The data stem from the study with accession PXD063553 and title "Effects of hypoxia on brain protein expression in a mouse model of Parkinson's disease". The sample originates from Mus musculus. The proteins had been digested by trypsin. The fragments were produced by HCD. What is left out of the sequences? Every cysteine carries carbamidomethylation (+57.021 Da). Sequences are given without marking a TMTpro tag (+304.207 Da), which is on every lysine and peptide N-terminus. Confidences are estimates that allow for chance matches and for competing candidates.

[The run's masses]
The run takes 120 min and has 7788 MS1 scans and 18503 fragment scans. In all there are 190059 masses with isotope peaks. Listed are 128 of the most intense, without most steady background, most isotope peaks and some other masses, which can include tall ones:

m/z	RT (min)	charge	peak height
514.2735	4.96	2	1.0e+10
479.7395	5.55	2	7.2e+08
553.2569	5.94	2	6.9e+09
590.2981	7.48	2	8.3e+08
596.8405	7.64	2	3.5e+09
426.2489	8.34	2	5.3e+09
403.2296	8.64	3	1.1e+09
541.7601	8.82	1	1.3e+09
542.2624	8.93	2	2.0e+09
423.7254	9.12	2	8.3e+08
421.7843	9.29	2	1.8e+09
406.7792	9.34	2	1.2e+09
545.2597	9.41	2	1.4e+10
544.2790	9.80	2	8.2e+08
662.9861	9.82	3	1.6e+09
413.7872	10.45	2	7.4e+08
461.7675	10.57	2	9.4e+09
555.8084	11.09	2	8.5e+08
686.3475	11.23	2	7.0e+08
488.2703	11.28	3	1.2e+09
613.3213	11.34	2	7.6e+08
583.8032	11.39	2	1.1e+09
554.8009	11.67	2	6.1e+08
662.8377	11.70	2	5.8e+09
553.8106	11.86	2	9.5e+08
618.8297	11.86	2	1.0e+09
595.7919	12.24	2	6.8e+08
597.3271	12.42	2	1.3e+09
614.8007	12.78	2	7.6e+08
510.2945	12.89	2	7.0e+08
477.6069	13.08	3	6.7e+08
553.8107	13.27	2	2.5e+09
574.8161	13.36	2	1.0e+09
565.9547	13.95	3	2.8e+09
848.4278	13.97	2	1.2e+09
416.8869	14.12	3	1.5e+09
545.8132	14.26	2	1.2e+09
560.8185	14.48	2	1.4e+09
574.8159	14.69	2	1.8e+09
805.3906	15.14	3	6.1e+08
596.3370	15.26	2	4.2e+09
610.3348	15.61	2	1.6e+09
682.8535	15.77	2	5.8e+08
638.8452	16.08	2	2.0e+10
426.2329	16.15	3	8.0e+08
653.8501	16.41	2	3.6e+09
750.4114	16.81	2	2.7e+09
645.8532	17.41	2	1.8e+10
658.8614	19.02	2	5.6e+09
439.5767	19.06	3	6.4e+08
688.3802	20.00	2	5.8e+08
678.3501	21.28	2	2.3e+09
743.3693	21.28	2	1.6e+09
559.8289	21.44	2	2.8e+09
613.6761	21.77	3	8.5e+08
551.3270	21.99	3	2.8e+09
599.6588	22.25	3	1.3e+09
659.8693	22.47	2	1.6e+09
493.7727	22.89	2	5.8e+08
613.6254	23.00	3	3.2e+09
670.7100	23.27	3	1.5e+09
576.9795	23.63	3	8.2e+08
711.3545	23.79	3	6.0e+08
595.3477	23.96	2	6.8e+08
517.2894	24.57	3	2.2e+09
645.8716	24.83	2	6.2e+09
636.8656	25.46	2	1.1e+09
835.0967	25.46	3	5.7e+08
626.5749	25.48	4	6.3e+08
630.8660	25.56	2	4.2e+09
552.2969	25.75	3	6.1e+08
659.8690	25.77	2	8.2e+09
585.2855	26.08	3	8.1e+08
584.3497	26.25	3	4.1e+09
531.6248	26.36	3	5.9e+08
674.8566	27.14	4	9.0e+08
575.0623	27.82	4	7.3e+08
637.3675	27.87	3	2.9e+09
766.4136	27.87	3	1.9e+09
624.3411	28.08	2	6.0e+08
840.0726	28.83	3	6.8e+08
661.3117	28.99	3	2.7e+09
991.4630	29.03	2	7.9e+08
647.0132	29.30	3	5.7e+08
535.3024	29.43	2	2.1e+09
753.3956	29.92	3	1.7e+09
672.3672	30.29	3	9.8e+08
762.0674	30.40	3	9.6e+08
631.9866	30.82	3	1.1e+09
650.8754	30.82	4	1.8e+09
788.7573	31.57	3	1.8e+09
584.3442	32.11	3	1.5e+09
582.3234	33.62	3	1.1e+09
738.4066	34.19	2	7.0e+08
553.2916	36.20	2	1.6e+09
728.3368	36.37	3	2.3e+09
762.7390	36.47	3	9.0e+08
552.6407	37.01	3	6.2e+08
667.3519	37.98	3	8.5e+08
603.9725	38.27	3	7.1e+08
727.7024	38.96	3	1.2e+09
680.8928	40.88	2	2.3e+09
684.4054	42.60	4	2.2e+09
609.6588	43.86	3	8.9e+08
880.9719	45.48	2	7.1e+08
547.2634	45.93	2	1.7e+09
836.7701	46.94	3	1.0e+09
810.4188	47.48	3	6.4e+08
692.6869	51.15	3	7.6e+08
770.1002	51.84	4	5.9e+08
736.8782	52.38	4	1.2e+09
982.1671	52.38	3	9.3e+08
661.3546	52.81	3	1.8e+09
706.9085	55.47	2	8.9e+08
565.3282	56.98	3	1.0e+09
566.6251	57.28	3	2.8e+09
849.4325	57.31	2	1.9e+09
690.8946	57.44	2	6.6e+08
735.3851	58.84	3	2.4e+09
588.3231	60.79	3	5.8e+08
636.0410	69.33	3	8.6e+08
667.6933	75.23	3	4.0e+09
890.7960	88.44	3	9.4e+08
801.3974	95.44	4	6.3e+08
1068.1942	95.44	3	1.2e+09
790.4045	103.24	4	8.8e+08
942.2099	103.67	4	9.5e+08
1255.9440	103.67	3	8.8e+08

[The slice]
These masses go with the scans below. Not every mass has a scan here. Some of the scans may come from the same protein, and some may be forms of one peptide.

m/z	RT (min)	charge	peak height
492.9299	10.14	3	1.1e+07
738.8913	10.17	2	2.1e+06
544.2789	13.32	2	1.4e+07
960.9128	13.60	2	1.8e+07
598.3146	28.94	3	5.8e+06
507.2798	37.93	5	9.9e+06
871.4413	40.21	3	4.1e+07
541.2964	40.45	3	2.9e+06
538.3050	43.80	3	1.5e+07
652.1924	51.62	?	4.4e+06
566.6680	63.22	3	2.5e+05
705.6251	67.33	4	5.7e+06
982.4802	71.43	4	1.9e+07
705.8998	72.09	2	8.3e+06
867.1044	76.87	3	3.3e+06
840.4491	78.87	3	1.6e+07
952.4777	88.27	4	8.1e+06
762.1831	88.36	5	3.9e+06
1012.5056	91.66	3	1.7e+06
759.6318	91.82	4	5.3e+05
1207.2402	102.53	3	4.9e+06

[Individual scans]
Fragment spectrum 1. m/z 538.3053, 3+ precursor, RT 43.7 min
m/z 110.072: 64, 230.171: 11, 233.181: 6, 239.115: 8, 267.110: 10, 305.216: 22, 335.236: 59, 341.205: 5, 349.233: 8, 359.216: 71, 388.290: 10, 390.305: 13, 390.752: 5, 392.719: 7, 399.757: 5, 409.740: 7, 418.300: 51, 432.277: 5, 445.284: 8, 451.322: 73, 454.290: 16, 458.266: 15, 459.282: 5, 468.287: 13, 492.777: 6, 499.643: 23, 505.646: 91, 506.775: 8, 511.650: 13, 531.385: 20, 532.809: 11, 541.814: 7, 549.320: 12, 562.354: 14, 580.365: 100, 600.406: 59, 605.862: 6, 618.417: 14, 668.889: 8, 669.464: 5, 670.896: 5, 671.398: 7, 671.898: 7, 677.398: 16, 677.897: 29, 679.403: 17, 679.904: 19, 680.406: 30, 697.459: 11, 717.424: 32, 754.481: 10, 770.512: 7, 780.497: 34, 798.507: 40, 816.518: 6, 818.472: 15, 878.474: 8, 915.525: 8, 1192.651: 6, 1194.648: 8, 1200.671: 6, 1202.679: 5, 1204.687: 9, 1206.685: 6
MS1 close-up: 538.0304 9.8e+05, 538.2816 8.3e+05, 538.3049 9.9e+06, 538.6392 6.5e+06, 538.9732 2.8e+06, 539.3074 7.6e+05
Peak annotations:
ion	m/z
y1 +K	451.322
y2 +E	580.365
y3 +H	717.424
y3^2	359.216
y4 +T	818.472
y4^2	409.740
y5 +P	915.525
y5^2	458.266
b1 +L	418.300
b2 +L	531.385
y2-18	562.354
y6-98^2	492.777
y7-98^2	549.320
b3-98	600.406
b4-98	697.459
b5-98	798.507
b5-18	878.474
b6-98^2	468.287
b7-98^2	532.809
a1	390.305
prec-98^3	505.646
internal-TH	239.115
internal-HE	267.110
immonium H	110.072
tag ion	305.216
Sequences that fit:
- LLS[Phospho]PTHEK (very strong)

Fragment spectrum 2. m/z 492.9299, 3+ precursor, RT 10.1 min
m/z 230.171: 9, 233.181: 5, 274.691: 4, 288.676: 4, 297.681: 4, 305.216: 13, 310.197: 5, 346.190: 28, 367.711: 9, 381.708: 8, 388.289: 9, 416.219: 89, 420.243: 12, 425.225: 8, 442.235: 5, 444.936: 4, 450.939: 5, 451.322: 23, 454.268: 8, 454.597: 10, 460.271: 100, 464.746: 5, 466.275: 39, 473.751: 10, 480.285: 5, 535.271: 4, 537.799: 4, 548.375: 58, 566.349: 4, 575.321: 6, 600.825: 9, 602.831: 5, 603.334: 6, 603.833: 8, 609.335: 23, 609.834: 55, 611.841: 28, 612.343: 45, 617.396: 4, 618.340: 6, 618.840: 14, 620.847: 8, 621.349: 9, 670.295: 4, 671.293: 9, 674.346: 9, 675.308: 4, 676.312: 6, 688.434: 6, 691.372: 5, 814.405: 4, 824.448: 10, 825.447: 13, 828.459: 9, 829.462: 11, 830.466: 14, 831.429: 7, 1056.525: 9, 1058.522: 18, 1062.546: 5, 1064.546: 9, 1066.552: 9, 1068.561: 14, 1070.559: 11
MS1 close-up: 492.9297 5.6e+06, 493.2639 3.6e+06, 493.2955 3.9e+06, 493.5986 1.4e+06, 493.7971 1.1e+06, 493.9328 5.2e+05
Peak annotations:
ion	m/z
y1 +K	451.322
y2 +P	548.375
y2^2	274.691
b1 +D	420.243
b2^2 +R	288.676
b3 +D	691.372
b3^2	346.190
b4^2 +A	381.708
y3-98	617.396
y4-98	688.434
y6-98^2	480.285
b3-17	674.346
b5-98	831.429
b5-98^2	416.219
b6-98^2	464.746
prec-98^3	460.271
tag ion	305.216
Sequences that fit:
- DRDAS[Phospho]PK (very strong)

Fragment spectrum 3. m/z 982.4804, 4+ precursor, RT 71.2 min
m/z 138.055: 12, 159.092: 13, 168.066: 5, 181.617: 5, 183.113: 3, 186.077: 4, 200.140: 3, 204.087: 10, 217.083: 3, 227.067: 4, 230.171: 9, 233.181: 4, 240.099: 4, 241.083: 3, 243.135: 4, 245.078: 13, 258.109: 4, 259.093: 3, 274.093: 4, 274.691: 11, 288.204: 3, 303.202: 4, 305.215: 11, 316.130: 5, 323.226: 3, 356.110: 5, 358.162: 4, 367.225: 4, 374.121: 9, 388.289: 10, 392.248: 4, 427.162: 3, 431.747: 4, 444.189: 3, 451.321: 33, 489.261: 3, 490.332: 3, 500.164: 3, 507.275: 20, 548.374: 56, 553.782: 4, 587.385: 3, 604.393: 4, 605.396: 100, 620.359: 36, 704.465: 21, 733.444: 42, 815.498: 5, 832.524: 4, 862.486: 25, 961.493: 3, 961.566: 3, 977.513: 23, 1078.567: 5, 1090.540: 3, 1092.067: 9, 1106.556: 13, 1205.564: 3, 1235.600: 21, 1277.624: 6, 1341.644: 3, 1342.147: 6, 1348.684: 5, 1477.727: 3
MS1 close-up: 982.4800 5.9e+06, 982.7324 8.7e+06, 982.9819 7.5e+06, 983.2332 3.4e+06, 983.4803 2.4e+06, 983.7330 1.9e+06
Peak annotations:
ion	m/z
y1 +K	451.321
y2 +P	548.374
y2^2	274.691
y3 +G	605.396
y3^2	303.202
y4 +V	704.465
y5 +Q	832.524
y6 +E	961.566
b1 +S	392.248
b2 +D	507.275
b3 +L	620.359
b4 +I	733.444
b5 +E	862.486
b6 +D	977.513
b7 +E	1106.556
b8 +E	1235.600
b9 +L	1348.684
b10 +E	1477.727
b14^2	1092.067
y3-18	587.385
y5-17	815.498
b2-18	489.261
b19-98^2	1341.644
a7	1078.567
internal-DT	217.083
internal-ED-18	227.067
internal-EQ-18	240.099
internal-EE-18	241.083
internal-IE	243.135
internal-ED	245.078
internal-EQ	258.109
internal-EE	259.093
internal-EW	316.130
internal-EDE-18	356.110
internal-IED	358.162
internal-EDE	374.121
internal-WEQ	444.189
internal-GK	490.332
immonium W	159.092
tag ion	305.215
b19-98^2 13C	1342.147
Sequences that fit:
- SDLIEDEELEDTGKGS[Phospho]EDEWEQVGPK (strong)
- SDLIEDEELEDT[Phospho]GKGSEDEWEQVGPK (very weak)
Localization is not certain.

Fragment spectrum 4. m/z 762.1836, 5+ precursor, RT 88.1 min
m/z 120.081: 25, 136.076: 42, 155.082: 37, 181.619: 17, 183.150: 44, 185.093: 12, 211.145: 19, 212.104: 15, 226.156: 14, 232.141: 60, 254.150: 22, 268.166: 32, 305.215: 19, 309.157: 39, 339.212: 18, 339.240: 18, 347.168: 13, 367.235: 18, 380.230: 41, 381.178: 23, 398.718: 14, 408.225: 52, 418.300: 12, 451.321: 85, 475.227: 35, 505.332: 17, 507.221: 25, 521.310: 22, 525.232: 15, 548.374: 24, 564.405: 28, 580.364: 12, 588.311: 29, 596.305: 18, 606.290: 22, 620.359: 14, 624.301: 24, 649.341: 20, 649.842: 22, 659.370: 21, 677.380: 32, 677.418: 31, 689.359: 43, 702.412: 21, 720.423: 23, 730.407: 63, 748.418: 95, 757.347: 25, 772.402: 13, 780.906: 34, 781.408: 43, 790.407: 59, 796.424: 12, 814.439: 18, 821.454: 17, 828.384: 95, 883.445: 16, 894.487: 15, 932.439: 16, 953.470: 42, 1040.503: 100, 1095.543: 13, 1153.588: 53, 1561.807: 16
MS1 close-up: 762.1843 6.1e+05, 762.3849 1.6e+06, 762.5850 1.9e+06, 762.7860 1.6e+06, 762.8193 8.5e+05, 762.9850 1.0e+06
Peak annotations:
ion	m/z
y2 +GR	232.141
y3 +D	347.168
y4 +Q	475.227
y5 +I	588.311
y6 +T	689.359
y7 +T	790.407
y8 +Y	953.470
y9 +S	1040.503
y10 +I	1153.588
y15^2	780.906
b4	757.347
b5 +A	828.384
b8 +PIG	1095.543
y7-18	772.402
b4-98	659.370
b5-98	730.407
internal-GPG	212.104
internal-VPG	254.150
internal-PIG	268.166
internal-PGPG	309.157
internal-PIGV	367.235
internal-PPGE	381.178
internal-PGPGV	408.225
internal-PGPGVI	521.310
internal-PPGEGS	525.232
immonium Y	136.076
tag ion	305.215
y15^2 13C	781.408
Sequences that fit:
- S[Phospho]LDGAPIGVVDQSPPGEGSVPGPGVISYTTIQDGR (weak)
- SLDGAPIGVVDQS[Phospho]PPGEGSVPGPGVISYTTIQDGR (very weak)
Localization is not certain.

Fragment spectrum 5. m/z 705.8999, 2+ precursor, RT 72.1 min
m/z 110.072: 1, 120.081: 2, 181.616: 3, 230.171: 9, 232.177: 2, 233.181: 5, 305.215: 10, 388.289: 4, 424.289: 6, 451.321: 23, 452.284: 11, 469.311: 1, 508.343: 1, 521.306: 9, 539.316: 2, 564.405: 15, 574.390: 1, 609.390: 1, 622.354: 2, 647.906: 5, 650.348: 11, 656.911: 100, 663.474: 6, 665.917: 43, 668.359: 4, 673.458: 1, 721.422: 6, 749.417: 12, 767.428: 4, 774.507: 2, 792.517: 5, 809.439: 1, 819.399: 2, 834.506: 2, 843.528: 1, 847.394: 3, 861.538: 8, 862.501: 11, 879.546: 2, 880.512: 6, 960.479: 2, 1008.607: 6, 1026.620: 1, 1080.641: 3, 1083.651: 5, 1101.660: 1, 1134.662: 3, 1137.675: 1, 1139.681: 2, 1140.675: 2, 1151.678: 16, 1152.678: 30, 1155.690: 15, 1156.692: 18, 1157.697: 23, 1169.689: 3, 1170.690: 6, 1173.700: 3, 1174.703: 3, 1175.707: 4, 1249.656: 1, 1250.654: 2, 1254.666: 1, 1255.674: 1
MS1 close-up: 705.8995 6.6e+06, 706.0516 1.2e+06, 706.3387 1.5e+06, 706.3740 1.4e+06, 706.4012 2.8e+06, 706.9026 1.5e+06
Peak annotations: nothing assigned
Sequences that fit: unknown

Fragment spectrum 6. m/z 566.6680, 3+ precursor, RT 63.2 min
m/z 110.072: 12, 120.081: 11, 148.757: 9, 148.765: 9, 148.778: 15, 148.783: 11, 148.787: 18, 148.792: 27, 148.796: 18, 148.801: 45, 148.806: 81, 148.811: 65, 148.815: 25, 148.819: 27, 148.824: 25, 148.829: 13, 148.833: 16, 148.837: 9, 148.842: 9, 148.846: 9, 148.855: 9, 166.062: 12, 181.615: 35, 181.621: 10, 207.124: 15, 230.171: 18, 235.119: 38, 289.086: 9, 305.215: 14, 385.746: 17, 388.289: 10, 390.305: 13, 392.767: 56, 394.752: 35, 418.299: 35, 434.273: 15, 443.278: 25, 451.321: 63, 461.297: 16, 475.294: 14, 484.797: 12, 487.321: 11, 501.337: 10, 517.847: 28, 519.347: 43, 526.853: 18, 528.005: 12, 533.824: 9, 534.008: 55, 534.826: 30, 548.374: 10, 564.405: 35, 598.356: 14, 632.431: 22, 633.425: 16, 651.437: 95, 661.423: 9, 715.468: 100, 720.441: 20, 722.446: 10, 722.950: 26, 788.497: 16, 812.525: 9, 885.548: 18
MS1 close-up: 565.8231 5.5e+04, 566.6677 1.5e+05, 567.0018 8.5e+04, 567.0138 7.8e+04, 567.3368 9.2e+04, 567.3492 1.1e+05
Peak annotations:
ion	m/z
y1 +K	451.321
y2 +L	564.405
y3 +S	651.437
y4 +H	788.497
y4^2	394.752
y5 +P	885.548
y5^2	443.278
b1 +L	418.299
b2 +T	519.347
b3 +L	632.431
y3-18	633.425
y4-18^2	385.746
y5-18^2	434.273
y6-98^2	484.797
b2-18	501.337
b4-98	715.468
b5-98	812.525
b6-98^2	475.294
a1	390.305
prec-98^3	534.008
internal-PH-28	207.124
internal-PH	235.119
immonium H	110.072
tag ion	305.215
Sequences that fit:
- LTLT[Phospho]PHSLK (very strong)

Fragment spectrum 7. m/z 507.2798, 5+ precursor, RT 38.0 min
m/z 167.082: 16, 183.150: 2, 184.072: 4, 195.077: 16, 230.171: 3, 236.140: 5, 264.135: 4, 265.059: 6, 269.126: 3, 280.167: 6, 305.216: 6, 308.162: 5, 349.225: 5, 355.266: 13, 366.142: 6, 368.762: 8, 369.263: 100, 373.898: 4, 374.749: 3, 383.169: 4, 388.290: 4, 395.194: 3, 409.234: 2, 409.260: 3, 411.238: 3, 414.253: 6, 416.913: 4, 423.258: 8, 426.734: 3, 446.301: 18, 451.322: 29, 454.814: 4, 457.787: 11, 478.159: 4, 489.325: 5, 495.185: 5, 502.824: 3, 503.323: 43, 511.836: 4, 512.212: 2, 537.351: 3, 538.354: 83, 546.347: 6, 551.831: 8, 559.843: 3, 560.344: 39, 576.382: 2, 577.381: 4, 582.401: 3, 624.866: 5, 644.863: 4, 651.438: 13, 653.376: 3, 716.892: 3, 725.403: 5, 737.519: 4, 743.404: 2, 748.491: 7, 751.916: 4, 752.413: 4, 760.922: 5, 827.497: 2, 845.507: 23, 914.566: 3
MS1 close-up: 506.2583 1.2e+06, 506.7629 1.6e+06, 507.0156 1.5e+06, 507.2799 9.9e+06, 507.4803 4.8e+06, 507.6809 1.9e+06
Peak annotations:
ion	m/z
y1 +K	451.322
y2 +S	538.354
y3 +L	651.438
y4 +P	748.491
y4^2	374.749
b1 +K	737.519
b1^2	369.263
b3^2 +PG	446.301
b4^2 +N	503.323
b5^2 +N	560.344
b6^2 +E	624.866
b7^2 +G	653.376
b9^2 +SG	725.403
b10^2 +A	760.922
y5-98^2	409.260
y6-98	914.566
y6-98^2	457.787
b5-17^2	551.831
b7-17^2	644.863
b9-17^2	716.892
b10-18^2	751.916
b10-17^2	752.413
internal-PS[Phospho]	265.059
internal-PGN	269.126
internal-PGNN	383.169
internal-PGNNE	512.212
tag ion	305.216
Sequences that fit:
- KPGNNEGSGAPS[Phospho]PLSK (very strong)

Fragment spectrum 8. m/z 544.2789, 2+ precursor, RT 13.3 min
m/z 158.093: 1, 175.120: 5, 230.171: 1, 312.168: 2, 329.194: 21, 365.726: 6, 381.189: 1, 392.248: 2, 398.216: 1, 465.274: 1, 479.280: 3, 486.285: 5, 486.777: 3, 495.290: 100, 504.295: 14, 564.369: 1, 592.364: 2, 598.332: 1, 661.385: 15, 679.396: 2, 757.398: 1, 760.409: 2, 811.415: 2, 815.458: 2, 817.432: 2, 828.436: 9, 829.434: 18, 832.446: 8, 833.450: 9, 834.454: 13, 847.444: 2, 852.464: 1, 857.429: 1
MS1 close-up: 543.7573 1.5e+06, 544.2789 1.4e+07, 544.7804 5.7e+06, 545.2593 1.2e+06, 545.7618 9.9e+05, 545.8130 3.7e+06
Peak annotations:
ion	m/z
y1 +R	175.120
y3 +PG	329.194
b1 +S	392.248
b2 +S	479.280
b3 +L	592.364
y1-17	158.093
y3-17	312.168
y4-98	398.216
y6-98	598.332
b4-98	661.385
b6-98	815.458
a3	564.369
prec-98^2	495.290
Sequences that fit:
- SSLS[Phospho]PGR (strong)
- SSIS[Phospho]PGR (very weak)
Leucine and isoleucine cannot be told apart here.

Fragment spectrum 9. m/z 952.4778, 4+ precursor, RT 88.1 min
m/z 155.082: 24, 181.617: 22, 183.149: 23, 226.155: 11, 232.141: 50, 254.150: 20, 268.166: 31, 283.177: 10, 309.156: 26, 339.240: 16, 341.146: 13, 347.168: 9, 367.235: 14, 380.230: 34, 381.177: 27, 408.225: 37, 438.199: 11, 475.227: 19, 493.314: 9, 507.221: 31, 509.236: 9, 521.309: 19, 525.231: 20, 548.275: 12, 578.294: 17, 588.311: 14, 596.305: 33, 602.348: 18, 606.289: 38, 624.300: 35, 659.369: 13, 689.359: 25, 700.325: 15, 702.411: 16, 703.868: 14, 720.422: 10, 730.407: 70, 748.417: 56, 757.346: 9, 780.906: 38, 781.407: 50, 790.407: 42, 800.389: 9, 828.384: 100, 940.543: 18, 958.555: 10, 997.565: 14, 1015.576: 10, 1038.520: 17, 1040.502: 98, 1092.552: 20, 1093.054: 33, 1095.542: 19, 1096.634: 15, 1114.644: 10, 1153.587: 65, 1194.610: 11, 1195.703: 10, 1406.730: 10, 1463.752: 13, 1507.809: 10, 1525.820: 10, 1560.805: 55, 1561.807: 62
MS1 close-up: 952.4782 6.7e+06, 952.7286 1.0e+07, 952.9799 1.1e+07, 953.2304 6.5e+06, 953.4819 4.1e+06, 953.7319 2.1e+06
Peak annotations:
ion	m/z
y2 +GR	232.141
y3 +D	347.168
y4 +Q	475.227
y5 +I	588.311
y6 +T	689.359
y7 +T	790.407
y9 +SY	1040.502
y10 +I	1153.587
y13 +PGV	1406.730
y13^2	703.868
y14 +G	1463.752
y15 +P	1560.805
y15^2	780.906
y22^2	1092.552
b3 +S[Phospho]LD	700.325
b4 +G	757.346
b5 +A	828.384
b7 +PI	1038.520
b8 +G	1095.542
b9 +V	1194.610
b3-98	602.348
b4-98	659.369
b5-98	730.407
b7-98	940.543
b8-98	997.565
b9-98	1096.634
b10-98	1195.703
b13-98	1525.820
a5	800.389
internal-PG	155.082
internal-VPG	254.150
internal-PIG	268.166
internal-PGPG	309.156
internal-DGAP	341.146
internal-PIGV	367.235
internal-PPGE	381.177
internal-PGPGV	408.225
internal-PPGEG	438.199
internal-PGPGVI	521.309
internal-PPGEGS	525.231
y15^2 13C	781.407
y22^2 13C	1093.054
y15 13C	1561.807
Sequences that fit:
- S[Phospho]LDGAPIGVVDQSPPGEGSVPGPGVISYTTIQDGR (very strong)

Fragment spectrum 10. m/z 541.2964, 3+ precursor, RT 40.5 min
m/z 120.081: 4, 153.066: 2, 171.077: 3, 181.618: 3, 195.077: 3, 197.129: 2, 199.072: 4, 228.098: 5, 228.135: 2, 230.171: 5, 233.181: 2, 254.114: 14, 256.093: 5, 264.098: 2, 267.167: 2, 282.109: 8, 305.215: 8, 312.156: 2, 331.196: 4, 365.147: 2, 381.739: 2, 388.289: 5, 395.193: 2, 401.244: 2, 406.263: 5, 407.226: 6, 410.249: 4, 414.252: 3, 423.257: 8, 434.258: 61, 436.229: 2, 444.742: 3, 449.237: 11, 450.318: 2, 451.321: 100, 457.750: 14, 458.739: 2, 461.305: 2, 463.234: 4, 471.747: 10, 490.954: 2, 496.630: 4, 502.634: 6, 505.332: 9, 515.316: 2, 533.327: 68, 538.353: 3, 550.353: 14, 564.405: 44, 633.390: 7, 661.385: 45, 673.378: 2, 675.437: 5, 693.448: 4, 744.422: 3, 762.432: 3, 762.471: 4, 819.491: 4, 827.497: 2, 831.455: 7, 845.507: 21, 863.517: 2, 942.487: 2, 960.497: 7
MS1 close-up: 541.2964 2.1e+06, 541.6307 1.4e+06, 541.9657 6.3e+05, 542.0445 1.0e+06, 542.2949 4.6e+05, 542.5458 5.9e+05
Peak annotations:
ion	m/z
y1 +K	451.321
y2 +L	564.405
y3 +E	693.448
b1 +E	434.258
b2 +V	533.327
b3 +Q	661.385
b4 +T	762.432
y3-18	675.437
y4-98	762.471
y4-98^2	381.739
y5-98	863.517
b2-18	515.316
b4-18	744.422
b5-98	831.455
b6-98	960.497
a1	406.263
a2	505.332
a3	633.390
internal-VQ	228.135
tag ion	305.215
Sequences that fit:
- EVQTS[Phospho]ELK (very strong)

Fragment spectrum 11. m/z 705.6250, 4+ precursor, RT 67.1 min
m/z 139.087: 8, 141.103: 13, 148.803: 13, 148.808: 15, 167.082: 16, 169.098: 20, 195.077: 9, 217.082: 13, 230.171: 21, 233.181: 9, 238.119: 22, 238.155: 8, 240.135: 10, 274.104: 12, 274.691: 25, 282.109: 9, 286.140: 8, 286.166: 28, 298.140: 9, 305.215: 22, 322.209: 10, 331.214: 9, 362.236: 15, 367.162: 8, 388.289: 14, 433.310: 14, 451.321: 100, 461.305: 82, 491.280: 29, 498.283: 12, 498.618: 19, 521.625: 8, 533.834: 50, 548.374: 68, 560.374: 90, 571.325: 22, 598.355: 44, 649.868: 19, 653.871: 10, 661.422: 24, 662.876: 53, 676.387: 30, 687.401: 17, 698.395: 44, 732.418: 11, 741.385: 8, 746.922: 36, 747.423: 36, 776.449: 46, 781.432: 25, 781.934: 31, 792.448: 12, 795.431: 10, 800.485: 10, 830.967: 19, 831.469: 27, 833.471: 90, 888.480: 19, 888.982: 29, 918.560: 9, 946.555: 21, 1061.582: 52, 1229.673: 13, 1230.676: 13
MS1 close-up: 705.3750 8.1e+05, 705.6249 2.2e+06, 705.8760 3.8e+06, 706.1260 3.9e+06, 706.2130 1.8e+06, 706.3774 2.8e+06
Peak annotations: nothing assigned
Sequences that fit: none found

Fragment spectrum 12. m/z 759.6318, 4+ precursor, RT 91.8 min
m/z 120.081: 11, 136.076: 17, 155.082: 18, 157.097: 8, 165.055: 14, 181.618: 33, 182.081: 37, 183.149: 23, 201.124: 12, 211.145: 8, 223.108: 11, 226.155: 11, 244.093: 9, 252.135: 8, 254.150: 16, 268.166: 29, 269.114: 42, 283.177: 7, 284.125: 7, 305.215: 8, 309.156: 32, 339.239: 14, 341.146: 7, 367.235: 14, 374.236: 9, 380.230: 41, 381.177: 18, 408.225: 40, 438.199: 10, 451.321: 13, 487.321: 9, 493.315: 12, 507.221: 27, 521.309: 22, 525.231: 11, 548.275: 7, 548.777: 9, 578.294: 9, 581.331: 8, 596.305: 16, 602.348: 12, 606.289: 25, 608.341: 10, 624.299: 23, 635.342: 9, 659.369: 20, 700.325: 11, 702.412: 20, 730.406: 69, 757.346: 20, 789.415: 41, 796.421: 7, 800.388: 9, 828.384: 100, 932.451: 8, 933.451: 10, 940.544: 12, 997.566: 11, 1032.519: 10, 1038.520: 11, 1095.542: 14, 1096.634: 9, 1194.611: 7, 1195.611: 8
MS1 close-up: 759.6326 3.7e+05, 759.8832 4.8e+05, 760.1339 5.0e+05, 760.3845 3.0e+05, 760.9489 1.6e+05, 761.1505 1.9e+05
Against scan 9, the neutral mass is about 771.38 Da lighter. Shared peaks include that scan's b3, b4, b5, b7, b8 and b9. Moved by the same mass: that scan's y9 to 269.114 (y2 here), y13 to 635.342 (y6 here), y15 to 789.415 (y8 here).
Peak annotations:
ion	m/z
y1 +Y	182.081
y2 +S	269.114
y6	635.342
y8 +PG	789.415
b3 +S[Phospho]LD	700.325
b4 +G	757.346
b5 +A	828.384
b7 +PI	1038.520
b8 +G	1095.542
b9 +V	1194.611
b2-98	487.321
b3-98	602.348
b4-98	659.369
b5-98	730.406
b7-98	940.544
b8-98	997.566
b9-98	1096.634
a5	800.388
internal-PG	155.082
internal-GV	157.097
internal-PI-28	183.149
internal-IS	201.124
internal-PI	211.145
internal-DQ	244.093
internal-PPG	252.135
internal-VPG	254.150
internal-PIG	268.166
internal-PGE	284.125
internal-PGPG	309.156
internal-DGAP	341.146
internal-PIGV	367.235
internal-PPGE	381.177
internal-PGPGV	408.225
internal-PPGEG	438.199
internal-PGPGVI	521.309
internal-PPGEGS	525.231
internal-PIGVVD	581.331
immonium Y	136.076
tag ion	305.215
b9 13C	1195.611
Sequences that fit:
- S[Phospho]LDGAPIGVVDQSPPGEGSVPGPGVISY (strong)

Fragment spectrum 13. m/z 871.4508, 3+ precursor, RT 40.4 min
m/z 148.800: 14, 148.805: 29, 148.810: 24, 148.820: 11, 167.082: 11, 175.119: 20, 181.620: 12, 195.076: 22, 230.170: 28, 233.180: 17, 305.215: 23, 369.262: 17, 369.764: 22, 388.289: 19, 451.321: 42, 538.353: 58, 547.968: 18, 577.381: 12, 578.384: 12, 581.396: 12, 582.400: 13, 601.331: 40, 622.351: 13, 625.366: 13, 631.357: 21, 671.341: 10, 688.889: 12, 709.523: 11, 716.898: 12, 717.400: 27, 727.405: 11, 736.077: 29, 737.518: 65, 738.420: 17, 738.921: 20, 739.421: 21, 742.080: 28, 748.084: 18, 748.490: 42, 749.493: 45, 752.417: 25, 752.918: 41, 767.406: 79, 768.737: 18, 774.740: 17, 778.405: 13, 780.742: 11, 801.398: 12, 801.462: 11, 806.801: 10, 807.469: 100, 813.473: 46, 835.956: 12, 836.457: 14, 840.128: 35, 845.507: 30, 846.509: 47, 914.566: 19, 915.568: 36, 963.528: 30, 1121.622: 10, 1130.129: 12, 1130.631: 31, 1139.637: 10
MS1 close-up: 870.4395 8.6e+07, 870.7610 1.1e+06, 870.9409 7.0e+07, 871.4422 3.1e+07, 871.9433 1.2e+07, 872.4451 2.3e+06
Compared with scan 7, the neutral mass is about 79.97 Da heavier. Recurring here: scan 7's b1, b1^2, y1, y2 and y4.
Peak annotations:
ion	m/z
y1 +K	451.321
y2 +S	538.353
y4 +PL	748.490
b1 +K	737.518
b1^2	369.262
y6-98	914.566
a1	709.523
tag ion	305.215
Sequences that fit:
- KPGNNEGS[Phospho]GAPS[Phospho]PLSK (strong)

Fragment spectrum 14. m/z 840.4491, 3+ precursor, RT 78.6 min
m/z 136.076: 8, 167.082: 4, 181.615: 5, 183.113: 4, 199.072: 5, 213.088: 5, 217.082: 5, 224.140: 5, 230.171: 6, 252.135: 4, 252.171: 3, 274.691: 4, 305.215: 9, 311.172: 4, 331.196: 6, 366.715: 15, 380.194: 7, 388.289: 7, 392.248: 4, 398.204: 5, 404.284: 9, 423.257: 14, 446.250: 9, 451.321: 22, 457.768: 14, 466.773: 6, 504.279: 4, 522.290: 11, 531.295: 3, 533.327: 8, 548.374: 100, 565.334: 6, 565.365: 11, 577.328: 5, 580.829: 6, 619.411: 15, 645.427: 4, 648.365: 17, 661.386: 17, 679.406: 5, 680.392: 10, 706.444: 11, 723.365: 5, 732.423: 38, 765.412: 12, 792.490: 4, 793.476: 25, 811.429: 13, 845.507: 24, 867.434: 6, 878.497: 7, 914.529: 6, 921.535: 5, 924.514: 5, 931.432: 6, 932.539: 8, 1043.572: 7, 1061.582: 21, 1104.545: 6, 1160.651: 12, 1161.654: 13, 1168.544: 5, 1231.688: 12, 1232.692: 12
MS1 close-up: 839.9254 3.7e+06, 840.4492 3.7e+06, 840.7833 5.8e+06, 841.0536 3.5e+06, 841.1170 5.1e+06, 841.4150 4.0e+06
Peak annotations:
ion	m/z
y1 +K	451.321
y2 +P	548.374
y2^2	274.691
y3 +A	619.411
y4 +S	706.444
y5 +S	793.476
y6 +Q	921.535
b1 +V	404.284
b2 +E	533.327
b3 +Q	661.386
b4 +A	732.423
b5 +L	845.507
b6 +S	932.539
b7 +E	1061.582
b8 +V	1160.651
b9 +A	1231.688
b6-18	914.529
b7-18	1043.572
internal-SE-18	199.072
internal-SE	217.082
tag ion	305.215
b8 13C	1161.654
b9 13C	1232.692
Sequences that fit:
- VEQALSEVASS[Phospho]LQSSAPK (weak)
- VEQALSEVAS[Phospho]SLQSSAPK (weak)
Localization is not certain.

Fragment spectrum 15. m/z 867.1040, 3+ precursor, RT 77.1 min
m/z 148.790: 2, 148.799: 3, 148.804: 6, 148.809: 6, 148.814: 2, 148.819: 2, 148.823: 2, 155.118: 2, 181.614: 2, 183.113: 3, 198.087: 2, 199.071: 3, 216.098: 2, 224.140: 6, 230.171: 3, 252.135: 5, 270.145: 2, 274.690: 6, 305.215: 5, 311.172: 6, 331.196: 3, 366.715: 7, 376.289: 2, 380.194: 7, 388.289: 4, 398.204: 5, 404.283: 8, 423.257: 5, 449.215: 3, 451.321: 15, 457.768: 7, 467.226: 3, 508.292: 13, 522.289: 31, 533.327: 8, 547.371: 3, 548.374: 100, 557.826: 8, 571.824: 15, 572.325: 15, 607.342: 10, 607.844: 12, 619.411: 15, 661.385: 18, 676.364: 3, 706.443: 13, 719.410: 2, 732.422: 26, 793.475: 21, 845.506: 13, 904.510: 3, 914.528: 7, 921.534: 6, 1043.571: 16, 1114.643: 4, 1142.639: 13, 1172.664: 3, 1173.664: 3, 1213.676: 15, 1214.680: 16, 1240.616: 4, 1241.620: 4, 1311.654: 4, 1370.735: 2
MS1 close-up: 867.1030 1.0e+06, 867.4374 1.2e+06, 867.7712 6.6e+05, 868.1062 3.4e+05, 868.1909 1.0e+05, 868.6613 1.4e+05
Peak annotations:
ion	m/z
y1 +K	451.321
y2 +P	548.374
y2^2	274.690
y3 +A	619.411
y4 +S	706.443
y5 +S	793.475
y6 +Q	921.534
b1 +V	404.283
b2 +E	533.327
b3 +Q	661.385
b4 +A	732.422
b5 +L	845.506
b8 +S[Phospho]EV	1240.616
b9 +A	1311.654
y6-17	904.510
b6-98	914.528
b7-98	1043.571
b8-98	1142.639
b9-98	1213.676
a1	376.289
internal-QS-18	198.087
internal-QS	216.098
tag ion	305.215
b9-98 13C	1214.680
b8 13C	1241.620
Sequences that fit:
- VEQALS[Phospho]EVASS[Phospho]LQSSAPK (weak)
- VEQALS[Phospho]EVAS[Phospho]SLQSSAPK (weak)
Localization is not certain.

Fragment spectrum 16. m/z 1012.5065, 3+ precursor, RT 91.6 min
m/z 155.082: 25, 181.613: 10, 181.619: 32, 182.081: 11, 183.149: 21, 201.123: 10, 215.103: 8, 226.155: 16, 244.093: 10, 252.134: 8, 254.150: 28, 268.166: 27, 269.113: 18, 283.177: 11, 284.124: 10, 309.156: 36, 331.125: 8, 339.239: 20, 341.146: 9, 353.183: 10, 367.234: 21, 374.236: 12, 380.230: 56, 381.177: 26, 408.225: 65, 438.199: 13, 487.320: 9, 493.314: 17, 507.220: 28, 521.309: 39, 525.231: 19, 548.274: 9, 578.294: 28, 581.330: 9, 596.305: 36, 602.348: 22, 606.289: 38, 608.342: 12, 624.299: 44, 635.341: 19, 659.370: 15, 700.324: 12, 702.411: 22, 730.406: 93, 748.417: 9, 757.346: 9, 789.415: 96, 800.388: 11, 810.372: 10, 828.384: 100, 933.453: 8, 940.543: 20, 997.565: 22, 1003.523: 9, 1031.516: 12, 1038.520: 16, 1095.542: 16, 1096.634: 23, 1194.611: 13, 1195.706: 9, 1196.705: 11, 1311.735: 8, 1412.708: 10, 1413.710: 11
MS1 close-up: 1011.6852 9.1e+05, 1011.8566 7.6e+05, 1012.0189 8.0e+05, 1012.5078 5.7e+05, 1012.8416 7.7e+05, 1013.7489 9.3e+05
The same neutral mass as scan 12, at another charge and at about the same time. Recurring here: scan 12's b5, b7, b8, b9, y1, y2, y6 and y8.
Peak annotations:
ion	m/z
y1 +Y	182.081
y2 +S	269.113
y6	635.341
y8 +PG	789.415
y15	1412.708
b3 +S[Phospho]LD	700.324
b4 +G	757.346
b5 +A	828.384
b7 +PI	1038.520
b8 +G	1095.542
b9 +V	1194.611
b2-98	487.320
b3-98	602.348
b4-98	659.370
b5-98	730.406
b5-18	810.372
b7-98	940.543
b8-98	997.565
b9-98	1096.634
b10-98	1195.706
a5	800.388
internal-DGA	244.093
internal-PPG	252.134
internal-VPG	254.150
internal-PIG	268.166
internal-PGE	284.124
internal-PGPG	309.156
internal-DQS	331.125
internal-DGAP	341.146
internal-PIGV	367.234
internal-PPGE	381.177
internal-PGPGV	408.225
internal-PPGEG	438.199
internal-PGPGVI	521.309
internal-PPGEGS	525.231
internal-PIGVVD	581.330
b10-98 13C	1196.705
y15 13C	1413.710
Sequences that fit:
- S[Phospho]LDGAPIGVVDQSPPGEGSVPGPGVISY (strong)

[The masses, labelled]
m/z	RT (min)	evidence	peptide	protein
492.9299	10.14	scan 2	DRDAS[Phospho]PK	Ddx23
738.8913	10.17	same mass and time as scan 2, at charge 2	DRDAS[Phospho]PK	Ddx23
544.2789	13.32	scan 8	SSLS[Phospho]PGR	Ddx23
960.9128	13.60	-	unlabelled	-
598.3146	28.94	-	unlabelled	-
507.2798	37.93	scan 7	KPGNNEGSGAPS[Phospho]PLSK	Snap91
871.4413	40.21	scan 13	KPGNNEGS[Phospho]GAPS[Phospho]PLSK	Snap91
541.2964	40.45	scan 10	EVQTS[Phospho]ELK	Epb41l2
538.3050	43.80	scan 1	LLS[Phospho]PTHEK	Usp10
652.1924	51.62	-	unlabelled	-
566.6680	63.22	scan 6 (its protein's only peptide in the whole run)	LTLT[Phospho]PHSLK	Snap47 (rests on one peptide)
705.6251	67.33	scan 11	unlabelled	-
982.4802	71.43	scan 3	SDLIEDEELEDTGKGS[Phospho]EDEWEQVGPK (site uncertain)	Usp10
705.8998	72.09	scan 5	unlabelled	-
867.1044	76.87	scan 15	VEQALS[Phospho]EVASS[Phospho]LQSSAPK (site uncertain)	Ttc7b
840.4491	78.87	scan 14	VEQALSEVASS[Phospho]LQSSAPK (site uncertain)	Ttc7b
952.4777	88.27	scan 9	S[Phospho]LDGAPIGVVDQSPPGEGSVPGPGVISYTTIQDGR	Epb41l2
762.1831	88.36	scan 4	S[Phospho]LDGAPIGVVDQSPPGEGSVPGPGVISYTTIQDGR (site uncertain)	Epb41l2
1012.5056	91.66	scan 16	S[Phospho]LDGAPIGVVDQSPPGEGSVPGPGVISY	Epb41l2
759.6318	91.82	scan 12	S[Phospho]LDGAPIGVVDQSPPGEGSVPGPGVISY	Epb41l2
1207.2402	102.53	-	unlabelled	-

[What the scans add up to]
- Scans 1 and 3: 2 peptides of Ubiquitin carboxyl-terminal hydrolase 10 (Usp10, P52479). These scans cover residues 539-546 and 555-580 of its 792 residues.
- Scans 2 and 8: 2 peptides of Probable ATP-dependent RNA helicase DDX23 (Ddx23, D3Z0M9). These scans cover residues 10-16 and 105-111 of its 819 residues.
- Scans 4, 9, 10, 12 and 16: 3 peptides of Band 4.1-like protein 2 (Epb41l2, O70318). These scans cover residues 189-196 and 543-577 of its 988 residues.